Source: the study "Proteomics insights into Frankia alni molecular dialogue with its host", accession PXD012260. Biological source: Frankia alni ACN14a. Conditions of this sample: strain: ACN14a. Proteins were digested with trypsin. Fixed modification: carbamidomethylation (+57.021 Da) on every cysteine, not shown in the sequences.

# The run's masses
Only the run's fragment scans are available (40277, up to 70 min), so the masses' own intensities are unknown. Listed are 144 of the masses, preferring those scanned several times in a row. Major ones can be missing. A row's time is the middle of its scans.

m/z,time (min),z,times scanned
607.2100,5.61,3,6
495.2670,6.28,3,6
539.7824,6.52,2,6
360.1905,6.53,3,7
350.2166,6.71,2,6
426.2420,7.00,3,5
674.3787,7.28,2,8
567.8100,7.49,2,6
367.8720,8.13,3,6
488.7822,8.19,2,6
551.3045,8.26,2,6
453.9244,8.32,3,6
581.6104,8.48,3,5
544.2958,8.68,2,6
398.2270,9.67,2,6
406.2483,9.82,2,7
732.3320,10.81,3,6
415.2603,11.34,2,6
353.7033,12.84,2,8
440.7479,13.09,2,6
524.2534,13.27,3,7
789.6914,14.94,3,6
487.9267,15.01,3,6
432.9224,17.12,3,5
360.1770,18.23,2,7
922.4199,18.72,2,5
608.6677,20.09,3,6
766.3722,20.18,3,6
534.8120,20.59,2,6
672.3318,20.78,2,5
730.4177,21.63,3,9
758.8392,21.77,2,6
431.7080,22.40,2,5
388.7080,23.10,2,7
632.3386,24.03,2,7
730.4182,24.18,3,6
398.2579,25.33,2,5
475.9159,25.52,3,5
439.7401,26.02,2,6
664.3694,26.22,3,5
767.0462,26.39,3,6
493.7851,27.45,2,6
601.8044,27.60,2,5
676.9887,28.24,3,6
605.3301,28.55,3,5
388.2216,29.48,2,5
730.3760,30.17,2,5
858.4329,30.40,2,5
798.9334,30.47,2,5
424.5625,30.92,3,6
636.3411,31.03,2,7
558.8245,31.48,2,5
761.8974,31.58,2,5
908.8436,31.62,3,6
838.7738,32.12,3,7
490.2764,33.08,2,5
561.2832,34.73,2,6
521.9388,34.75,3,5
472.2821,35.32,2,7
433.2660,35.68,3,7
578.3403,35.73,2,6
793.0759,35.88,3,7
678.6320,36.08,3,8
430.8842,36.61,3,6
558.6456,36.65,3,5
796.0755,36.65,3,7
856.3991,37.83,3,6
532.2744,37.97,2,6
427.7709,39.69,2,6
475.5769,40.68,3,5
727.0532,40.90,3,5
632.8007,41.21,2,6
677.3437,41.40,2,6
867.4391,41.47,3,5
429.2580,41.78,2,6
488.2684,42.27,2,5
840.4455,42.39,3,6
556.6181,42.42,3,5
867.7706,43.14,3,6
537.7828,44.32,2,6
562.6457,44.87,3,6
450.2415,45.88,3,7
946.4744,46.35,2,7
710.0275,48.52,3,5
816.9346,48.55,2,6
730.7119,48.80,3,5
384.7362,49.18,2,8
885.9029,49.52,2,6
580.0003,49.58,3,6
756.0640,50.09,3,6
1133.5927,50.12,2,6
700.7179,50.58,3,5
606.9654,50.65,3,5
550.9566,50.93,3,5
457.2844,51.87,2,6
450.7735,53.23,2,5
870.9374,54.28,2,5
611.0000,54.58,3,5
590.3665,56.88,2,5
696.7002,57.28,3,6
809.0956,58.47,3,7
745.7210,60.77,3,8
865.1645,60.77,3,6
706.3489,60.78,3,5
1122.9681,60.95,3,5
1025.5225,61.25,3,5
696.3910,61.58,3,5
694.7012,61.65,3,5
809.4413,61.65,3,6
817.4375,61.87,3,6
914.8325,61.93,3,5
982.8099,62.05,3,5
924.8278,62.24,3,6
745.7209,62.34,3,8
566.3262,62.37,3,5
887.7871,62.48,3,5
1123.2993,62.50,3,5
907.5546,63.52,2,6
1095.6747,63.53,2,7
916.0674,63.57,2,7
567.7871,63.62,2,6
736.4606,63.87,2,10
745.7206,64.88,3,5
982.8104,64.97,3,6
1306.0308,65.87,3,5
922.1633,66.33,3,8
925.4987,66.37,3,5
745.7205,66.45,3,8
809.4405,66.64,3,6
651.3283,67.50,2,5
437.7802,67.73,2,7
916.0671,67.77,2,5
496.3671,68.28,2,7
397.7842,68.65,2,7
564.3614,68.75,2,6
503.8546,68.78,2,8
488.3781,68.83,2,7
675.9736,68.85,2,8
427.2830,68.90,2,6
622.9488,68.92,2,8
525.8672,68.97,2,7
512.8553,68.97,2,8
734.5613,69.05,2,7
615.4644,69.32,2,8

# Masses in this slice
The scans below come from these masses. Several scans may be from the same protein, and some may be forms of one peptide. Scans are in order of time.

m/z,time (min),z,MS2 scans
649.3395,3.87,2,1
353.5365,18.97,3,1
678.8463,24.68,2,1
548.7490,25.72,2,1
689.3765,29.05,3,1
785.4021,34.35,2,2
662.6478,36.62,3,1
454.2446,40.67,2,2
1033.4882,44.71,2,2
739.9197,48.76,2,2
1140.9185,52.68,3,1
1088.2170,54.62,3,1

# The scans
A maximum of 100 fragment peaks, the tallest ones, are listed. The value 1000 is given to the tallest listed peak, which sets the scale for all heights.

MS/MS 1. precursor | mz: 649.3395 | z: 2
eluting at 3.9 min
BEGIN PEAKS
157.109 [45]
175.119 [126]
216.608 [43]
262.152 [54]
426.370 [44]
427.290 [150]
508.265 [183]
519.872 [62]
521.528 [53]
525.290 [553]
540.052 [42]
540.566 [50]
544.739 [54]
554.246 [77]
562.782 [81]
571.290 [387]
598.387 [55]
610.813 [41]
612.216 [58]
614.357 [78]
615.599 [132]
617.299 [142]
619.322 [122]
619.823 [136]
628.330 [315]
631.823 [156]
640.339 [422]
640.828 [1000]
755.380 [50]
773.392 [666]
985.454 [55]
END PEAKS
Peptide: RRPDPERESR (confidence 99%)
Protein: HTH cro/C1-type domain-containing protein (FRAAL1014, Q0RRY6)
Fragment ions: 175.12 (y1), 262.15 (y2), 773.39 (y6), 571.29 (y9^2), 525.29 (b4), 157.11 (y1-H2O), 755.38 (y6-H2O), 562.78 (y9-NH3^2), 508.27 (b4-NH3), 640.34 (prec-H2O^2), 640.83 (prec-NH3^2)

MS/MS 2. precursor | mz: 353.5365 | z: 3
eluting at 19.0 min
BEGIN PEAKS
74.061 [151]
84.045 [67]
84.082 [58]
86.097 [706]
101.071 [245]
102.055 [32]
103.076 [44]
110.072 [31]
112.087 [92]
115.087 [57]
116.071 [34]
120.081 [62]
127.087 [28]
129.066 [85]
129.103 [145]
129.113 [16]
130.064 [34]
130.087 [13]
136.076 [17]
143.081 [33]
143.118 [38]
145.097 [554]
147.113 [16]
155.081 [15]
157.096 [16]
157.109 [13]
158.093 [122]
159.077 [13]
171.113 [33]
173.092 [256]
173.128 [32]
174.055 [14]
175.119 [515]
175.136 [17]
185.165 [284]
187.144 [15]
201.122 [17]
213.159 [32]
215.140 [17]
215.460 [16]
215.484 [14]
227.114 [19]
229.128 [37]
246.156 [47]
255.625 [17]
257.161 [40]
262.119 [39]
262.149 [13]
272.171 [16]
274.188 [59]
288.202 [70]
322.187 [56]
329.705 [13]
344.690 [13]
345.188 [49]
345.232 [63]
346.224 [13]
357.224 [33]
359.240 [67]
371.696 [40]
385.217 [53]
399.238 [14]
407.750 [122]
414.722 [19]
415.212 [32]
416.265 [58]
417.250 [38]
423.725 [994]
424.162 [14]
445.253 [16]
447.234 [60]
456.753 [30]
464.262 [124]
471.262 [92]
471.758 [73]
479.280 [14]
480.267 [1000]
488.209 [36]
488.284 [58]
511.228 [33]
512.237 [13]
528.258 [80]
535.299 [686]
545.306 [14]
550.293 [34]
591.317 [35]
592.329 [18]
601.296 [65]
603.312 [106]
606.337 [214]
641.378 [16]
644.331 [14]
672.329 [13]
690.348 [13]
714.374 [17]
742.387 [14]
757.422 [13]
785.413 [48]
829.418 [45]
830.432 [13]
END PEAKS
Peptide: VLSRDELAR (confidence 99%)
Protein: HTH cro/C1-type domain-containing protein (FRAAL1014, Q0RRY6)
Fragment ions: 175.12 (y1), 246.16 (y2), 359.24 (y3), 488.28 (y4), 603.31 (y5), 423.73 (y7^2), 480.27 (y8^2), 213.16 (b2), 157.11 (y1-H2O), 158.09 (y1-NH3), 229.13 (y2-NH3), 742.39 (y6-NH3), 371.70 (y6-NH3^2), 829.42 (y7-NH3), 414.72 (y7-H2O^2), 415.21 (y7-NH3^2), 471.76 (y8-NH3^2), 185.17 (a2), 173.13 (internal LS-CO), 201.12 (internal LS), 357.22 (internal LSR), 488.21 (internal SRDE), 84.05 (imm. E-H2O), 86.10 (imm. L/I), 102.06 (imm. E), 112.09 (imm. R-NH3), 129.11 (imm. R)

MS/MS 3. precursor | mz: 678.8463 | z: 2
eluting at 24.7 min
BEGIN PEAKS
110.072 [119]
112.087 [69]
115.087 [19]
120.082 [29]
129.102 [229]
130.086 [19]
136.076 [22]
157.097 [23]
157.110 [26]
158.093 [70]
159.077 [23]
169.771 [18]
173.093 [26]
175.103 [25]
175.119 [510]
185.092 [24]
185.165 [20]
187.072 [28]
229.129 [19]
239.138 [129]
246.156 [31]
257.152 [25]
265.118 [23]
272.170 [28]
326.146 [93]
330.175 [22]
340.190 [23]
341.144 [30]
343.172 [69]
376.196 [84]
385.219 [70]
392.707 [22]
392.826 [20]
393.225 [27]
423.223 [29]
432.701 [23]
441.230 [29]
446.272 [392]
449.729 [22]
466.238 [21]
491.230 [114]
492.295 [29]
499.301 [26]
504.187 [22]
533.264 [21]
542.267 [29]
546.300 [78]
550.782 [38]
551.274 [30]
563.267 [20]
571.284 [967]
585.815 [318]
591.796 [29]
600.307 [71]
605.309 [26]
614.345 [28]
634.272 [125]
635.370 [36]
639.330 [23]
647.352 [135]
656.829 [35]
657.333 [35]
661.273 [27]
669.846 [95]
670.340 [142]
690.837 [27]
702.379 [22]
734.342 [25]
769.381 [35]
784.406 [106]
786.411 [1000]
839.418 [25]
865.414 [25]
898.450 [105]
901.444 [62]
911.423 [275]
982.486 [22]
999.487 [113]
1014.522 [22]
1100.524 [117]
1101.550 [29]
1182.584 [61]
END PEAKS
Peptide: ADRLDPQDVTAR (confidence 99%)
Protein: HTH cro/C1-type domain-containing protein (FRAAL1014, Q0RRY6)
Fragment ions: 175.12 (y1), 246.16 (y2), 446.27 (y4), 786.41 (y7), 901.44 (y8), 1014.52 (y9), 585.82 (y10^2), 187.07 (b2), 343.17 (b3), 571.28 (b5), 911.42 (b8), 1182.58 (b11), 591.80 (b11^2), 157.11 (y1-H2O), 158.09 (y1-NH3), 229.13 (y2-NH3), 330.18 (y3-NH3), 769.38 (y7-NH3), 326.15 (b3-NH3), 159.08 (a2), 669.85 (prec-H2O^2), 670.34 (prec-NH3^2), 173.09 (internal TA), 341.14 (internal DPQ), 385.22 (internal DRL), 112.09 (imm. R-NH3)

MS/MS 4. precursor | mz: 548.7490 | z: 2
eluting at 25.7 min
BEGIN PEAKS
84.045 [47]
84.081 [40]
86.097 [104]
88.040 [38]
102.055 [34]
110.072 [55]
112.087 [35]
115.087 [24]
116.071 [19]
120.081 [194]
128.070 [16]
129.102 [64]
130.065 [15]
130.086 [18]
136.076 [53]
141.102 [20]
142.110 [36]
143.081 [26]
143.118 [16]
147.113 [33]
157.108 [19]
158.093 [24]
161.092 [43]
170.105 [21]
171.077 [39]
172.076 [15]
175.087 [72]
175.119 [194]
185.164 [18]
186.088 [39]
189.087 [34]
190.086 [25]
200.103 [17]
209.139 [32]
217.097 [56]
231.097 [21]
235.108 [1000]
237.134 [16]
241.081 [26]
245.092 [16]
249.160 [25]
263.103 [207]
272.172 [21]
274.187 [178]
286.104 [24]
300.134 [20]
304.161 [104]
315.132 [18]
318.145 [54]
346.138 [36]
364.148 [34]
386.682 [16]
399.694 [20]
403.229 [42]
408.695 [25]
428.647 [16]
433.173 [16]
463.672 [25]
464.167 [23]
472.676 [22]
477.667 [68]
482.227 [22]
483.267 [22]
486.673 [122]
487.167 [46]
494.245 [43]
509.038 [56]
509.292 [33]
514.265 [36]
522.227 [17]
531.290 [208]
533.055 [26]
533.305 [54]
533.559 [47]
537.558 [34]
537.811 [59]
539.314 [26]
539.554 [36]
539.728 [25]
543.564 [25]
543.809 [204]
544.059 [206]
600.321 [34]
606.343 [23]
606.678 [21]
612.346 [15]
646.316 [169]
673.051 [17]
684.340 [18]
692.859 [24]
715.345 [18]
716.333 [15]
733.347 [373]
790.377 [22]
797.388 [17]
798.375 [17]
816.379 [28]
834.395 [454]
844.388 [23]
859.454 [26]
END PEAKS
Peptide: DFTSDQEVR (confidence 99%)
Protein: Oxidoreductase,beta-subunit (FRAAL1050, Q0RRV0)
Fragment ions: 175.12 (y1), 274.19 (y2), 403.23 (y3), 531.29 (y4), 646.32 (y5), 733.35 (y6), 834.40 (y7), 263.10 (b2), 364.15 (b3), 157.11 (y1-H2O), 158.09 (y1-NH3), 514.27 (y4-NH3), 816.38 (y7-H2O), 408.70 (y7-H2O^2), 482.23 (y8-H2O^2), 245.09 (b2-H2O), 346.14 (b3-H2O), 433.17 (b4-H2O), 88.04 (a1), 235.11 (a2), 161.09 (internal TS-CO), 171.08 (internal TS-H2O), 189.09 (internal TS), 84.05 (imm. E-H2O), 102.06 (imm. E), 112.09 (imm. R-NH3), 120.08 (imm. F)

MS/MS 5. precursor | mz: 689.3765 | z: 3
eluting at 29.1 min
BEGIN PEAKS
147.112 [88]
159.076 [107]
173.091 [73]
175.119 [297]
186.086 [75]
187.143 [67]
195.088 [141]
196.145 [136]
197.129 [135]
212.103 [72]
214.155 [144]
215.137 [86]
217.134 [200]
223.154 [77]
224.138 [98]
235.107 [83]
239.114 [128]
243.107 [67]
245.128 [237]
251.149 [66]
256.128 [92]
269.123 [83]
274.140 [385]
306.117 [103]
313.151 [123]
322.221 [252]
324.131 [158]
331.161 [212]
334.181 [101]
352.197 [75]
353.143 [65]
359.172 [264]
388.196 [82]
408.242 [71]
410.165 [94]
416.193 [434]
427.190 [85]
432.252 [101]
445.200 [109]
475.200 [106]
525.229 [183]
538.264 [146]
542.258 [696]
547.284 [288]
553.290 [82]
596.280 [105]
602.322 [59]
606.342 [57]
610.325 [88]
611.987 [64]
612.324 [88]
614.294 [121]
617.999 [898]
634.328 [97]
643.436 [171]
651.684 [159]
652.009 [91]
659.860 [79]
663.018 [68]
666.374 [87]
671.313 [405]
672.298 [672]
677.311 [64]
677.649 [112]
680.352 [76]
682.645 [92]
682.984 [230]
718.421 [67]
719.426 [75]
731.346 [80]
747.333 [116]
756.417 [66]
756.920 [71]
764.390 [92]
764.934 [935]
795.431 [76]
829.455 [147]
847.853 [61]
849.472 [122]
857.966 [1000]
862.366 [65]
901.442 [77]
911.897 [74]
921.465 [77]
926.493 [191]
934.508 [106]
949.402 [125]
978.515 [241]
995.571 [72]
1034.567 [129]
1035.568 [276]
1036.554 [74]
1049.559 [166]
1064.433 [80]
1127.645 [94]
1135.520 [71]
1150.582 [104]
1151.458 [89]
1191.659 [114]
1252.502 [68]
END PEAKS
Peptide: LTHGEPLVFGAEGDKAIRR (confidence 99%)
Protein: Oxidoreductase,beta-subunit (FRAAL1050, Q0RRV0)
Fragment ions: 175.12 (y1), 643.44 (y5), 322.22 (y5^2), 408.24 (y7^2), 610.33 (y11^2), 659.86 (y12^2), 764.93 (y14^2), 829.46 (y15^2), 857.97 (y16^2), 926.49 (y17^2), 618.00 (y17^3), 651.68 (y18^3), 215.14 (b2), 352.20 (b3), 538.26 (b5), 756.42 (y14-NH3^2), 197.13 (b2-H2O), 187.14 (a2), 306.12 (internal HGE-H2O), 324.13 (internal HGE), 756.92 (y14-NH3^2 isotope)

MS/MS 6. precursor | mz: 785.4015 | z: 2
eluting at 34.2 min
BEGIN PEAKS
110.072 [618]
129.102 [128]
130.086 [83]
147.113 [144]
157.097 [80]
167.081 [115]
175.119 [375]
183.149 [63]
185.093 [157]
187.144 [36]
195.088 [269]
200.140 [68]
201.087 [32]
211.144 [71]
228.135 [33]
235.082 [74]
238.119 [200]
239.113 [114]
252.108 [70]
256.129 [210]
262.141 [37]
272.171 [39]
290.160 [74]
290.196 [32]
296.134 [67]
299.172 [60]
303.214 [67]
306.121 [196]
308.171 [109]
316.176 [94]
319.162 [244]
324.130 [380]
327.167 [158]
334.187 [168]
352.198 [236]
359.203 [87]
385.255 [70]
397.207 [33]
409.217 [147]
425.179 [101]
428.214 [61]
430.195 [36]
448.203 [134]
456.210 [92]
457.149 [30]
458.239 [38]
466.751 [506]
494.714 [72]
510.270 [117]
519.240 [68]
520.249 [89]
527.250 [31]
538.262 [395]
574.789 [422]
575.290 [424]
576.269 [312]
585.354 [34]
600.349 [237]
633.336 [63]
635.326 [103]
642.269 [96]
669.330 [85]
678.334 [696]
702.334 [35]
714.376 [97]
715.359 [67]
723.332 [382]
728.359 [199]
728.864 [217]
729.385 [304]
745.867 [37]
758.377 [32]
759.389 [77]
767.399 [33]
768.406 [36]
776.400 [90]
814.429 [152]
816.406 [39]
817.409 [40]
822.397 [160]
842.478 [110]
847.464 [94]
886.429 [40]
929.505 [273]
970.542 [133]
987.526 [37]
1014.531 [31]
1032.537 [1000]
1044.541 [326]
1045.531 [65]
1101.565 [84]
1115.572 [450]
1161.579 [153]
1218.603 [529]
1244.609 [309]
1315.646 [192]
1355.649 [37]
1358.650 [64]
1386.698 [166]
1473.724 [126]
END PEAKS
Compared with scan 5, this peptide measures about 496.32 Da lighter. Shared peaks include scan 5's b3 and b5. Moved by the same mass, divided by the ion's charge: scan 5's y5 to 147.11 (y1 here), y17^2 to 678.33 (y13^2 here).
Peptide: LTHGEPLVFGAEGDK (confidence 99%)
Protein: Oxidoreductase,beta-subunit (FRAAL1050, Q0RRV0)
Fragment ions: 147.11 (y1), 262.14 (y2), 319.16 (y3), 448.20 (y4), 519.24 (y5), 576.27 (y6), 723.33 (y7), 822.40 (y8), 1032.54 (y10), 1161.58 (y11), 1218.60 (y12), 1355.65 (y13), 678.33 (y13^2), 728.86 (y14^2), 352.20 (b3), 409.22 (b4), 538.26 (b5), 635.33 (b6), 847.46 (b8), 129.10 (y1-H2O), 130.09 (y1-NH3), 430.20 (y4-H2O), 1014.53 (y10-H2O), 669.33 (y13-H2O^2), 334.19 (b3-H2O), 520.25 (b5-H2O), 187.14 (a2), 510.27 (a5), 776.40 (prec-H2O^2), 183.15 (internal PL-CO), 195.09 (internal HG), 201.09 (internal AE), 211.14 (internal PL), 239.11 (internal TH), 296.13 (internal THG), 306.12 (internal HGE-H2O), 324.13 (internal HGE), 397.21 (internal GEPL), 425.18 (internal THGE), 110.07 (imm. H)

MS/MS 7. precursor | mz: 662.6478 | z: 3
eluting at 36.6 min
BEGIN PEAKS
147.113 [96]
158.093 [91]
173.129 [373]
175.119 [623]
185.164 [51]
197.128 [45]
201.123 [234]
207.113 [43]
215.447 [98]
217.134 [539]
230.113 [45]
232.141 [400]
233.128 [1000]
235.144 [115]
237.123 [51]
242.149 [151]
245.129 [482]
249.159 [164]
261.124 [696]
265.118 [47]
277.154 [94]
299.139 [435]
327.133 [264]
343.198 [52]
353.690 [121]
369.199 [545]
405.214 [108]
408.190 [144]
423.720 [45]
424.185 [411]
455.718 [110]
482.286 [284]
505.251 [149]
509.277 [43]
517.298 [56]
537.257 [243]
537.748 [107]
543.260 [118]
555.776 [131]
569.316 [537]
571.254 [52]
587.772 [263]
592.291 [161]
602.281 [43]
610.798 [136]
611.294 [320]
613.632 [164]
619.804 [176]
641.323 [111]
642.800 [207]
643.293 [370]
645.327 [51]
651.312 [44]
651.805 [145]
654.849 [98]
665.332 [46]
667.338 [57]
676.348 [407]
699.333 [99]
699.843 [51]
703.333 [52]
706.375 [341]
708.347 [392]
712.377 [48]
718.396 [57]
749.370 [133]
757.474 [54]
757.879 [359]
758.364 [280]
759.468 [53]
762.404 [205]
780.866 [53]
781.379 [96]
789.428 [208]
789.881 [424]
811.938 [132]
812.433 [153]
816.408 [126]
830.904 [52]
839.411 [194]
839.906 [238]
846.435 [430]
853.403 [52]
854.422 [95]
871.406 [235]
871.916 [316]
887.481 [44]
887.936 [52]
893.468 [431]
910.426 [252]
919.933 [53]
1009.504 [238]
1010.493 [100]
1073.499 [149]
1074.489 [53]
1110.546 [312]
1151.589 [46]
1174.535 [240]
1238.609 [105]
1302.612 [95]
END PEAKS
Peptide: FPYYLQTYGM[+15.9949]HSIHGR (confidence 99%)
Protein: Oxidoreductase,beta-subunit (FRAAL1050, Q0RRV0)
Fragment ions: 175.12 (y1), 232.14 (y2), 369.20 (y3), 482.29 (y4), 569.32 (y5), 706.38 (y6), 353.69 (y6^2), 853.40 (y7), 910.43 (y8), 455.72 (y8^2), 1073.50 (y9), 537.26 (y9^2), 1174.54 (y10), 587.77 (y10^2), 1302.61 (y11), 651.81 (y11^2), 708.35 (y12^2), 789.88 (y13^2), 871.41 (y14^2), 919.93 (y15^2), 245.13 (b2), 408.19 (b3), 571.25 (b4), 158.09 (y1-NH3), 233.13 (y4-NH3^2), 846.44 (y8-CH4SO), 423.72 (y8-CH4SO^2), 505.25 (y9-CH4SO^2), 1110.55 (y10-CH4SO), 555.78 (y10-CH4SO^2), 1238.61 (y11-CH4SO), 619.80 (y11-CH4SO^2), 642.80 (y11-H2O^2), 643.29 (y11-NH3^2), 676.35 (y12-CH4SO^2), 699.33 (y12-H2O^2), 699.84 (y12-NH3^2), 757.88 (y13-CH4SO^2), 780.87 (y13-H2O^2), 781.38 (y13-NH3^2), 839.41 (y14-CH4SO^2), 887.94 (y15-CH4SO^2), 217.13 (a2), 543.26 (a4), 173.13 (internal SI-CO), 201.12 (internal SI), 230.11 (internal QT), 237.12 (internal TY-CO), 242.15 (internal LQ), 249.16 (internal YL-CO), 261.12 (internal PY), 265.12 (internal TY), 277.15 (internal YL), 299.14 (internal YY-CO), 327.13 (internal YY), 343.20 (internal LQT), 405.21 (internal YLQ), 424.19 (internal PYY), 665.33 (internal PYYLQ), 839.91 (y14-CH4SO^2 isotope)

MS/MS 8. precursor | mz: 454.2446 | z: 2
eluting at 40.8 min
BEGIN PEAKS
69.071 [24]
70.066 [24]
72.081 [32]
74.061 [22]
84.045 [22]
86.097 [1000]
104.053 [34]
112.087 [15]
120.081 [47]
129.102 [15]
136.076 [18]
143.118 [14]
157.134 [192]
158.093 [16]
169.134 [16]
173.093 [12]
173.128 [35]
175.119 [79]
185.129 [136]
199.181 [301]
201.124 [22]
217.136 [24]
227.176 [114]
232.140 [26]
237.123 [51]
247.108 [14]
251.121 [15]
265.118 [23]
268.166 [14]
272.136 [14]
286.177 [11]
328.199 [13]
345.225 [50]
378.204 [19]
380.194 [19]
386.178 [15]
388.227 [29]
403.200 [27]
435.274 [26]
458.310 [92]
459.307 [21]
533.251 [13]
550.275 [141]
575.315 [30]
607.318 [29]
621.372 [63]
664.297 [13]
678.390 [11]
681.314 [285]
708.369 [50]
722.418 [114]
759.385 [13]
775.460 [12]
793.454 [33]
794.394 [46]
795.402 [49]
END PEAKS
Peptide: ILMFNNR (confidence 99%)
Protein: Oxidoreductase,beta-subunit (FRAAL1050, Q0RRV0)
Fragment ions: 175.12 (y1), 550.28 (y4), 681.31 (y5), 794.39 (y6), 227.18 (b2), 158.09 (y1-NH3), 272.14 (y2-NH3), 386.18 (y3-NH3), 533.25 (y4-NH3), 199.18 (a2), 86.10 (imm. L/I), 104.05 (imm. M), 112.09 (imm. R-NH3), 120.08 (imm. F)
Probable co-eluting peptide: ISTGDIFR, charge 2, m/z 454.75; its peaks: 201.12 (b2), 435.27 (y3), 607.32 (y5), 708.37 (y6), 795.40 (y7)

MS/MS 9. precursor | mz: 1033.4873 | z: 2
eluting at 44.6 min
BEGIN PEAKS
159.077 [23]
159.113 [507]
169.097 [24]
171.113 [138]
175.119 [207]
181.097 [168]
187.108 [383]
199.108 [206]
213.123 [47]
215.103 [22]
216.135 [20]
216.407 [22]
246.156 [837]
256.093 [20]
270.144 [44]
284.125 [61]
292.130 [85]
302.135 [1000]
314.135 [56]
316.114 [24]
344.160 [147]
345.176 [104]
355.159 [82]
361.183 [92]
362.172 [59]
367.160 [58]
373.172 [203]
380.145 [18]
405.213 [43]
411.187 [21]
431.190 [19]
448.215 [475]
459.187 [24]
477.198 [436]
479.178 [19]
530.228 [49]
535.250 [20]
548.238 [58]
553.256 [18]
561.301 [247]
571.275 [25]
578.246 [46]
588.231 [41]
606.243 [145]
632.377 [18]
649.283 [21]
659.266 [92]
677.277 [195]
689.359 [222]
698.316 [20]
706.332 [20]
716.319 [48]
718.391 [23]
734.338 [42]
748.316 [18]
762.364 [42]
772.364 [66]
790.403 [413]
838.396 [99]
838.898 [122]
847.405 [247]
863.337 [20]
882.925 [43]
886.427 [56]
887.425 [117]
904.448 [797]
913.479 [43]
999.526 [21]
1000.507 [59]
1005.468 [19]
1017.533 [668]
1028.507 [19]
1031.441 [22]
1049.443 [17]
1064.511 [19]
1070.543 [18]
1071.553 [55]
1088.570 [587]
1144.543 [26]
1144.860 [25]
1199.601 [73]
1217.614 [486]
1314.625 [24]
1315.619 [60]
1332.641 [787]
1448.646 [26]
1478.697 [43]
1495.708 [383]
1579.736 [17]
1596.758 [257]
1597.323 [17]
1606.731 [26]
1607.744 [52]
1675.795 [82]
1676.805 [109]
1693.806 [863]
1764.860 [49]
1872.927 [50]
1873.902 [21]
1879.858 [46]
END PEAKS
Peptide: SVDAPTYDEALNTQISDAR (confidence 99%)
Protein: Oxidoreductase,beta-subunit (FRAAL1050, Q0RRV0)
Fragment ions: 175.12 (y1), 246.16 (y2), 361.18 (y3), 448.22 (y4), 561.30 (y5), 689.36 (y6), 790.40 (y7), 904.45 (y8), 1017.53 (y9), 1088.57 (y10), 1217.61 (y11), 1332.64 (y12), 1495.71 (y13), 1596.76 (y14), 1693.81 (y15), 847.41 (y15^2), 882.93 (y16^2), 1879.86 (y17), 187.11 (b2), 302.14 (b3), 373.17 (b4), 571.28 (b6), 734.34 (b7), 1049.44 (b10), 344.16 (y3-NH3), 431.19 (y4-NH3), 887.43 (y8-NH3), 999.53 (y9-H2O), 1000.51 (y9-NH3), 1071.55 (y10-NH3), 1199.60 (y11-H2O), 1314.63 (y12-H2O), 1315.62 (y12-NH3), 1579.74 (y14-NH3), 1675.80 (y15-H2O), 838.40 (y15-H2O^2), 838.90 (y15-NH3^2), 169.10 (b2-H2O), 284.13 (b3-H2O), 355.16 (b4-H2O), 716.32 (b7-H2O), 1031.44 (b10-H2O), 159.11 (a2), 345.18 (a4), 171.11 (internal PT-CO), 181.10 (internal PT-H2O), 199.11 (internal PT), 215.10 (internal VD), 270.14 (internal APT), 316.11 (internal DEA), 362.17 (internal PTY), 380.15 (internal TYD), 477.20 (internal PTYD), 479.18 (internal YDEA), 606.24 (internal PTYDE), 677.28 (internal PTYDEA), 1676.81 (y15-H2O isotope)

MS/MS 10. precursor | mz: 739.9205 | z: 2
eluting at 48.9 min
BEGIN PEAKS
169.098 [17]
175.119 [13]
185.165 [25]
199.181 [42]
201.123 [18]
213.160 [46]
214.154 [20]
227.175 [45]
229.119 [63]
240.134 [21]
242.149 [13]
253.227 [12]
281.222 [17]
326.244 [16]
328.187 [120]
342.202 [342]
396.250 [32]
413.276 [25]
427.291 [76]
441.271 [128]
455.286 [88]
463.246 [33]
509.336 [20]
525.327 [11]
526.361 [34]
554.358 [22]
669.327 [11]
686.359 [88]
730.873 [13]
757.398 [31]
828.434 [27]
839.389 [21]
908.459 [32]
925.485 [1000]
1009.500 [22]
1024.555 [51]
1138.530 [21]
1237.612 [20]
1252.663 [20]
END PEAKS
Peptide: LLDLVPAAPAQQSR (confidence 99%)
Protein: Oxidoreductase,beta-subunit (FRAAL1050, Q0RRV0)
Fragment ions: 175.12 (y1), 686.36 (y6), 757.40 (y7), 828.43 (y8), 925.49 (y9), 463.25 (y9^2), 1024.56 (y10), 1252.66 (y12), 227.18 (b2), 342.20 (b3), 455.29 (b4), 554.36 (b5), 669.33 (y6-NH3), 908.46 (y9-NH3), 199.18 (a2), 427.29 (a4), 526.36 (a5), 169.10 (internal PA), 185.17 (internal LV-CO), 201.12 (internal LD-CO), 213.16 (internal LV), 229.12 (internal LD), 240.13 (internal PAA), 328.19 (internal DLV), 441.27 (internal LDLV)

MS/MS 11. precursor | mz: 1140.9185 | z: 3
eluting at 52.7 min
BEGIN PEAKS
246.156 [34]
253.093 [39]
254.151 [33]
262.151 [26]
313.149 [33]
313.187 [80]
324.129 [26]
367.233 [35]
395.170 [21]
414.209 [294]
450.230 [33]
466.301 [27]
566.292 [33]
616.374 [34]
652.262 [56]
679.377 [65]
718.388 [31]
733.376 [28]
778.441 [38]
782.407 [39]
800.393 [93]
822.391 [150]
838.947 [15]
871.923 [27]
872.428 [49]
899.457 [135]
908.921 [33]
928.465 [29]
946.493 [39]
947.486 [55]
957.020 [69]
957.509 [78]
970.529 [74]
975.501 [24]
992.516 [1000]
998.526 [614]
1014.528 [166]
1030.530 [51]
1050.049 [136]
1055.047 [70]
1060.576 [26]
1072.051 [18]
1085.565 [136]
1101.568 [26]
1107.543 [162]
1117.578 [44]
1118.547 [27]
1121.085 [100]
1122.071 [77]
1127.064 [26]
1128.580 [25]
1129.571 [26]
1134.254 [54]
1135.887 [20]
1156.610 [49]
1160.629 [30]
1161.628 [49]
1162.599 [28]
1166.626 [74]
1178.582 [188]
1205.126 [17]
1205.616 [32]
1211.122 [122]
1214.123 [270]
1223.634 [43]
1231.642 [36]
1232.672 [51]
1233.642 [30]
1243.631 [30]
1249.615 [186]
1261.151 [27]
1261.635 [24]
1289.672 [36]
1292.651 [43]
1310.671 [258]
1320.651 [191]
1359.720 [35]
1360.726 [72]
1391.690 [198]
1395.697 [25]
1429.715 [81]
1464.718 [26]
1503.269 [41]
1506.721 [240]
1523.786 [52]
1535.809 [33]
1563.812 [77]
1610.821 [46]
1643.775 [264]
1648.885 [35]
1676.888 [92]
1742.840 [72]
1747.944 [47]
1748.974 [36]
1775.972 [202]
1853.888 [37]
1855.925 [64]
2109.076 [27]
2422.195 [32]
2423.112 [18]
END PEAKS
Peptide: RAADGSLEVVPAGSPGVLVHDAAAADPSQSFALSR as its M+2 isotope (confidence 99%)
Protein: Oxidoreductase,beta-subunit (FRAAL1050, Q0RRV0)
Fragment ions: 262.15 (y2), 992.52 (y9), 1107.54 (y10), 1178.58 (y11), 1249.62 (y12), 1320.65 (y13), 1391.69 (y14), 1506.72 (y15), 1643.78 (y16), 822.39 (y16^2), 1742.84 (y17), 871.92 (y17^2), 1855.93 (y18), 928.47 (y18^2), 2109.08 (y21), 1055.05 (y21^2), 1127.06 (y23^2), 1162.60 (y24^2), 1211.12 (y25^2), 1503.27 (y31^2), 414.21 (b4), 800.39 (b8), 899.46 (b9), 450.23 (b9^2), 998.53 (b10), 1166.63 (b12), 1223.63 (b13), 1310.67 (b14), 1563.81 (b17), 782.41 (b17^2), 1676.89 (b18), 838.95 (b18^2), 1775.97 (b19), 957.02 (b20^2), 1014.53 (b21^2), 1050.05 (b22^2), 1085.57 (b23^2), 1121.09 (b24^2), 1156.61 (b25^2), 1214.12 (b26^2), 975.50 (y9-NH3), 1118.55 (y23-NH3^2), 1205.62 (b13-H2O), 1292.65 (b14-H2O), 1205.13 (b26-H2O^2), 970.53 (a10), 1535.81 (a17), 1134.25 (prec-H2O^3), 253.09 (internal HD), 254.15 (internal PGV), 313.15 (internal PSQ), 324.13 (internal HDA), 367.23 (internal VVPA), 395.17 (internal HDAA), 466.30 (internal PGVLV), 872.43 (y17^2 isotope)

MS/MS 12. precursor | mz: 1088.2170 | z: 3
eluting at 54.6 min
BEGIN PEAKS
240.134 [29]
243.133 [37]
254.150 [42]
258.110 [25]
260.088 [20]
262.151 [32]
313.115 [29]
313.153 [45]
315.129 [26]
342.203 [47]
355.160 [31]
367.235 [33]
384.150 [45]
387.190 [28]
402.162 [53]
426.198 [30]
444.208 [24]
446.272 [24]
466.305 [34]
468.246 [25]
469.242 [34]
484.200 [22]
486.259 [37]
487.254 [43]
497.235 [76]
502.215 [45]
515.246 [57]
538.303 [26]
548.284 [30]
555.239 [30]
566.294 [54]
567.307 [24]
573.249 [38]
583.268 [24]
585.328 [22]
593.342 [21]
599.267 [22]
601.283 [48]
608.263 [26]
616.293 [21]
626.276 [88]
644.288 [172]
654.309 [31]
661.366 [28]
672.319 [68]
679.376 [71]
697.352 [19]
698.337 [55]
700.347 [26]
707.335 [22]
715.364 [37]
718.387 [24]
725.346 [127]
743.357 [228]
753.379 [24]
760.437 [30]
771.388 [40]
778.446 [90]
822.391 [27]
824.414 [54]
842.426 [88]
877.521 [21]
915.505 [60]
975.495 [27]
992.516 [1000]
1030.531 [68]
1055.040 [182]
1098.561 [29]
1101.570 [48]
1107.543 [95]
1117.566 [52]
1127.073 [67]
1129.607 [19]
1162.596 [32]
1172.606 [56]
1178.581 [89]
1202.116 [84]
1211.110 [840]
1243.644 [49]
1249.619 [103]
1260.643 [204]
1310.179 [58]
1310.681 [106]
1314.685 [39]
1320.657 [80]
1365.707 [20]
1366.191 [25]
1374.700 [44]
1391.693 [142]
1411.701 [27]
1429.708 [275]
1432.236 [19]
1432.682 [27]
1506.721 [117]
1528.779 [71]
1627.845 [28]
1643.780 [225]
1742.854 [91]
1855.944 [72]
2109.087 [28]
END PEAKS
Peptide: AADGSLEVVPAGSPGVLVHDAAAADPSQSFALSR (confidence 99%)
Protein: Oxidoreductase,beta-subunit (FRAAL1050, Q0RRV0)
Fragment ions: 262.15 (y2), 446.27 (y4), 593.34 (y5), 992.52 (y9), 1107.54 (y10), 1178.58 (y11), 1249.62 (y12), 1320.66 (y13), 1391.69 (y14), 1506.72 (y15), 1643.78 (y16), 822.39 (y16^2), 1742.85 (y17), 1855.94 (y18), 2109.09 (y21), 1055.04 (y21^2), 1098.56 (y22^2), 1127.07 (y23^2), 1162.60 (y24^2), 1211.11 (y25^2), 1260.64 (y26^2), 1310.18 (y27^2), 1374.70 (y28^2), 258.11 (b3), 315.13 (b4), 402.16 (b5), 515.25 (b6), 644.29 (b7), 743.36 (b8), 842.43 (b9), 975.50 (y9-NH3), 1202.12 (y25-H2O^2), 1365.71 (y28-H2O^2), 1366.19 (y28-NH3^2), 384.15 (b5-H2O), 497.24 (b6-H2O), 626.28 (b7-H2O), 725.35 (b8-H2O), 824.41 (b9-H2O), 487.25 (a6), 616.29 (a7), 715.36 (a8), 243.13 (internal LE), 254.15 (internal PGV), 260.09 (internal DGS), 313.15 (internal PSQ), 342.20 (internal LEV), 355.16 (internal AADP), 367.24 (internal VVPA), 387.19 (internal GSLE), 466.31 (internal PGVLV), 1310.68 (y27^2 isotope)

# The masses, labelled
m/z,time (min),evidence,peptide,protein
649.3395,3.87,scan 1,RRPDPERESR,HTH cro/C1-type domain-containing protein (Q0RRY6)
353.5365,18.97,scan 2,VLSRDELAR,HTH cro/C1-type domain-containing protein (Q0RRY6)
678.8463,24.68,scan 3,ADRLDPQDVTAR,HTH cro/C1-type domain-containing protein (Q0RRY6)
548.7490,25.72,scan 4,DFTSDQEVR,"Oxidoreductase,beta-subunit (Q0RRV0)"
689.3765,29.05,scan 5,LTHGEPLVFGAEGDKAIRR,"Oxidoreductase,beta-subunit (Q0RRV0)"
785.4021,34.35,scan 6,LTHGEPLVFGAEGDK,"Oxidoreductase,beta-subunit (Q0RRV0)"
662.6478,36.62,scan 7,FPYYLQTYGM[+15.9949]HSIHGR,"Oxidoreductase,beta-subunit (Q0RRV0)"
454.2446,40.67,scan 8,ILMFNNR,"Oxidoreductase,beta-subunit (Q0RRV0)"
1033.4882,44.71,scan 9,SVDAPTYDEALNTQISDAR,"Oxidoreductase,beta-subunit (Q0RRV0)"
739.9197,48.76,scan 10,LLDLVPAAPAQQSR,"Oxidoreductase,beta-subunit (Q0RRV0)"
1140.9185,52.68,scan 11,RAADGSLEVVPAGSPGVLVHDAAAADPSQSFALSR as its M+2 isotope,"Oxidoreductase,beta-subunit (Q0RRV0)"
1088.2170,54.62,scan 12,AADGSLEVVPAGSPGVLVHDAAAADPSQSFALSR,"Oxidoreductase,beta-subunit (Q0RRV0)"

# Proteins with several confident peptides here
- Scans 1, 2 and 3: 3 peptides of HTH cro/C1-type domain-containing protein (FRAAL1014, Q0RRY6). These scans cover residues 11-19, 74-83 and 113-124 of its 371 residues.
- Scans 4, 5, 6, 7, 8, 9, 10, 11 and 12: 9 peptides of Oxidoreductase,beta-subunit (FRAAL1050, Q0RRV0). These scans cover residues 14-27, 29-37, 77-92, 138-144, 246-298 and 314-332 of its 353 residues.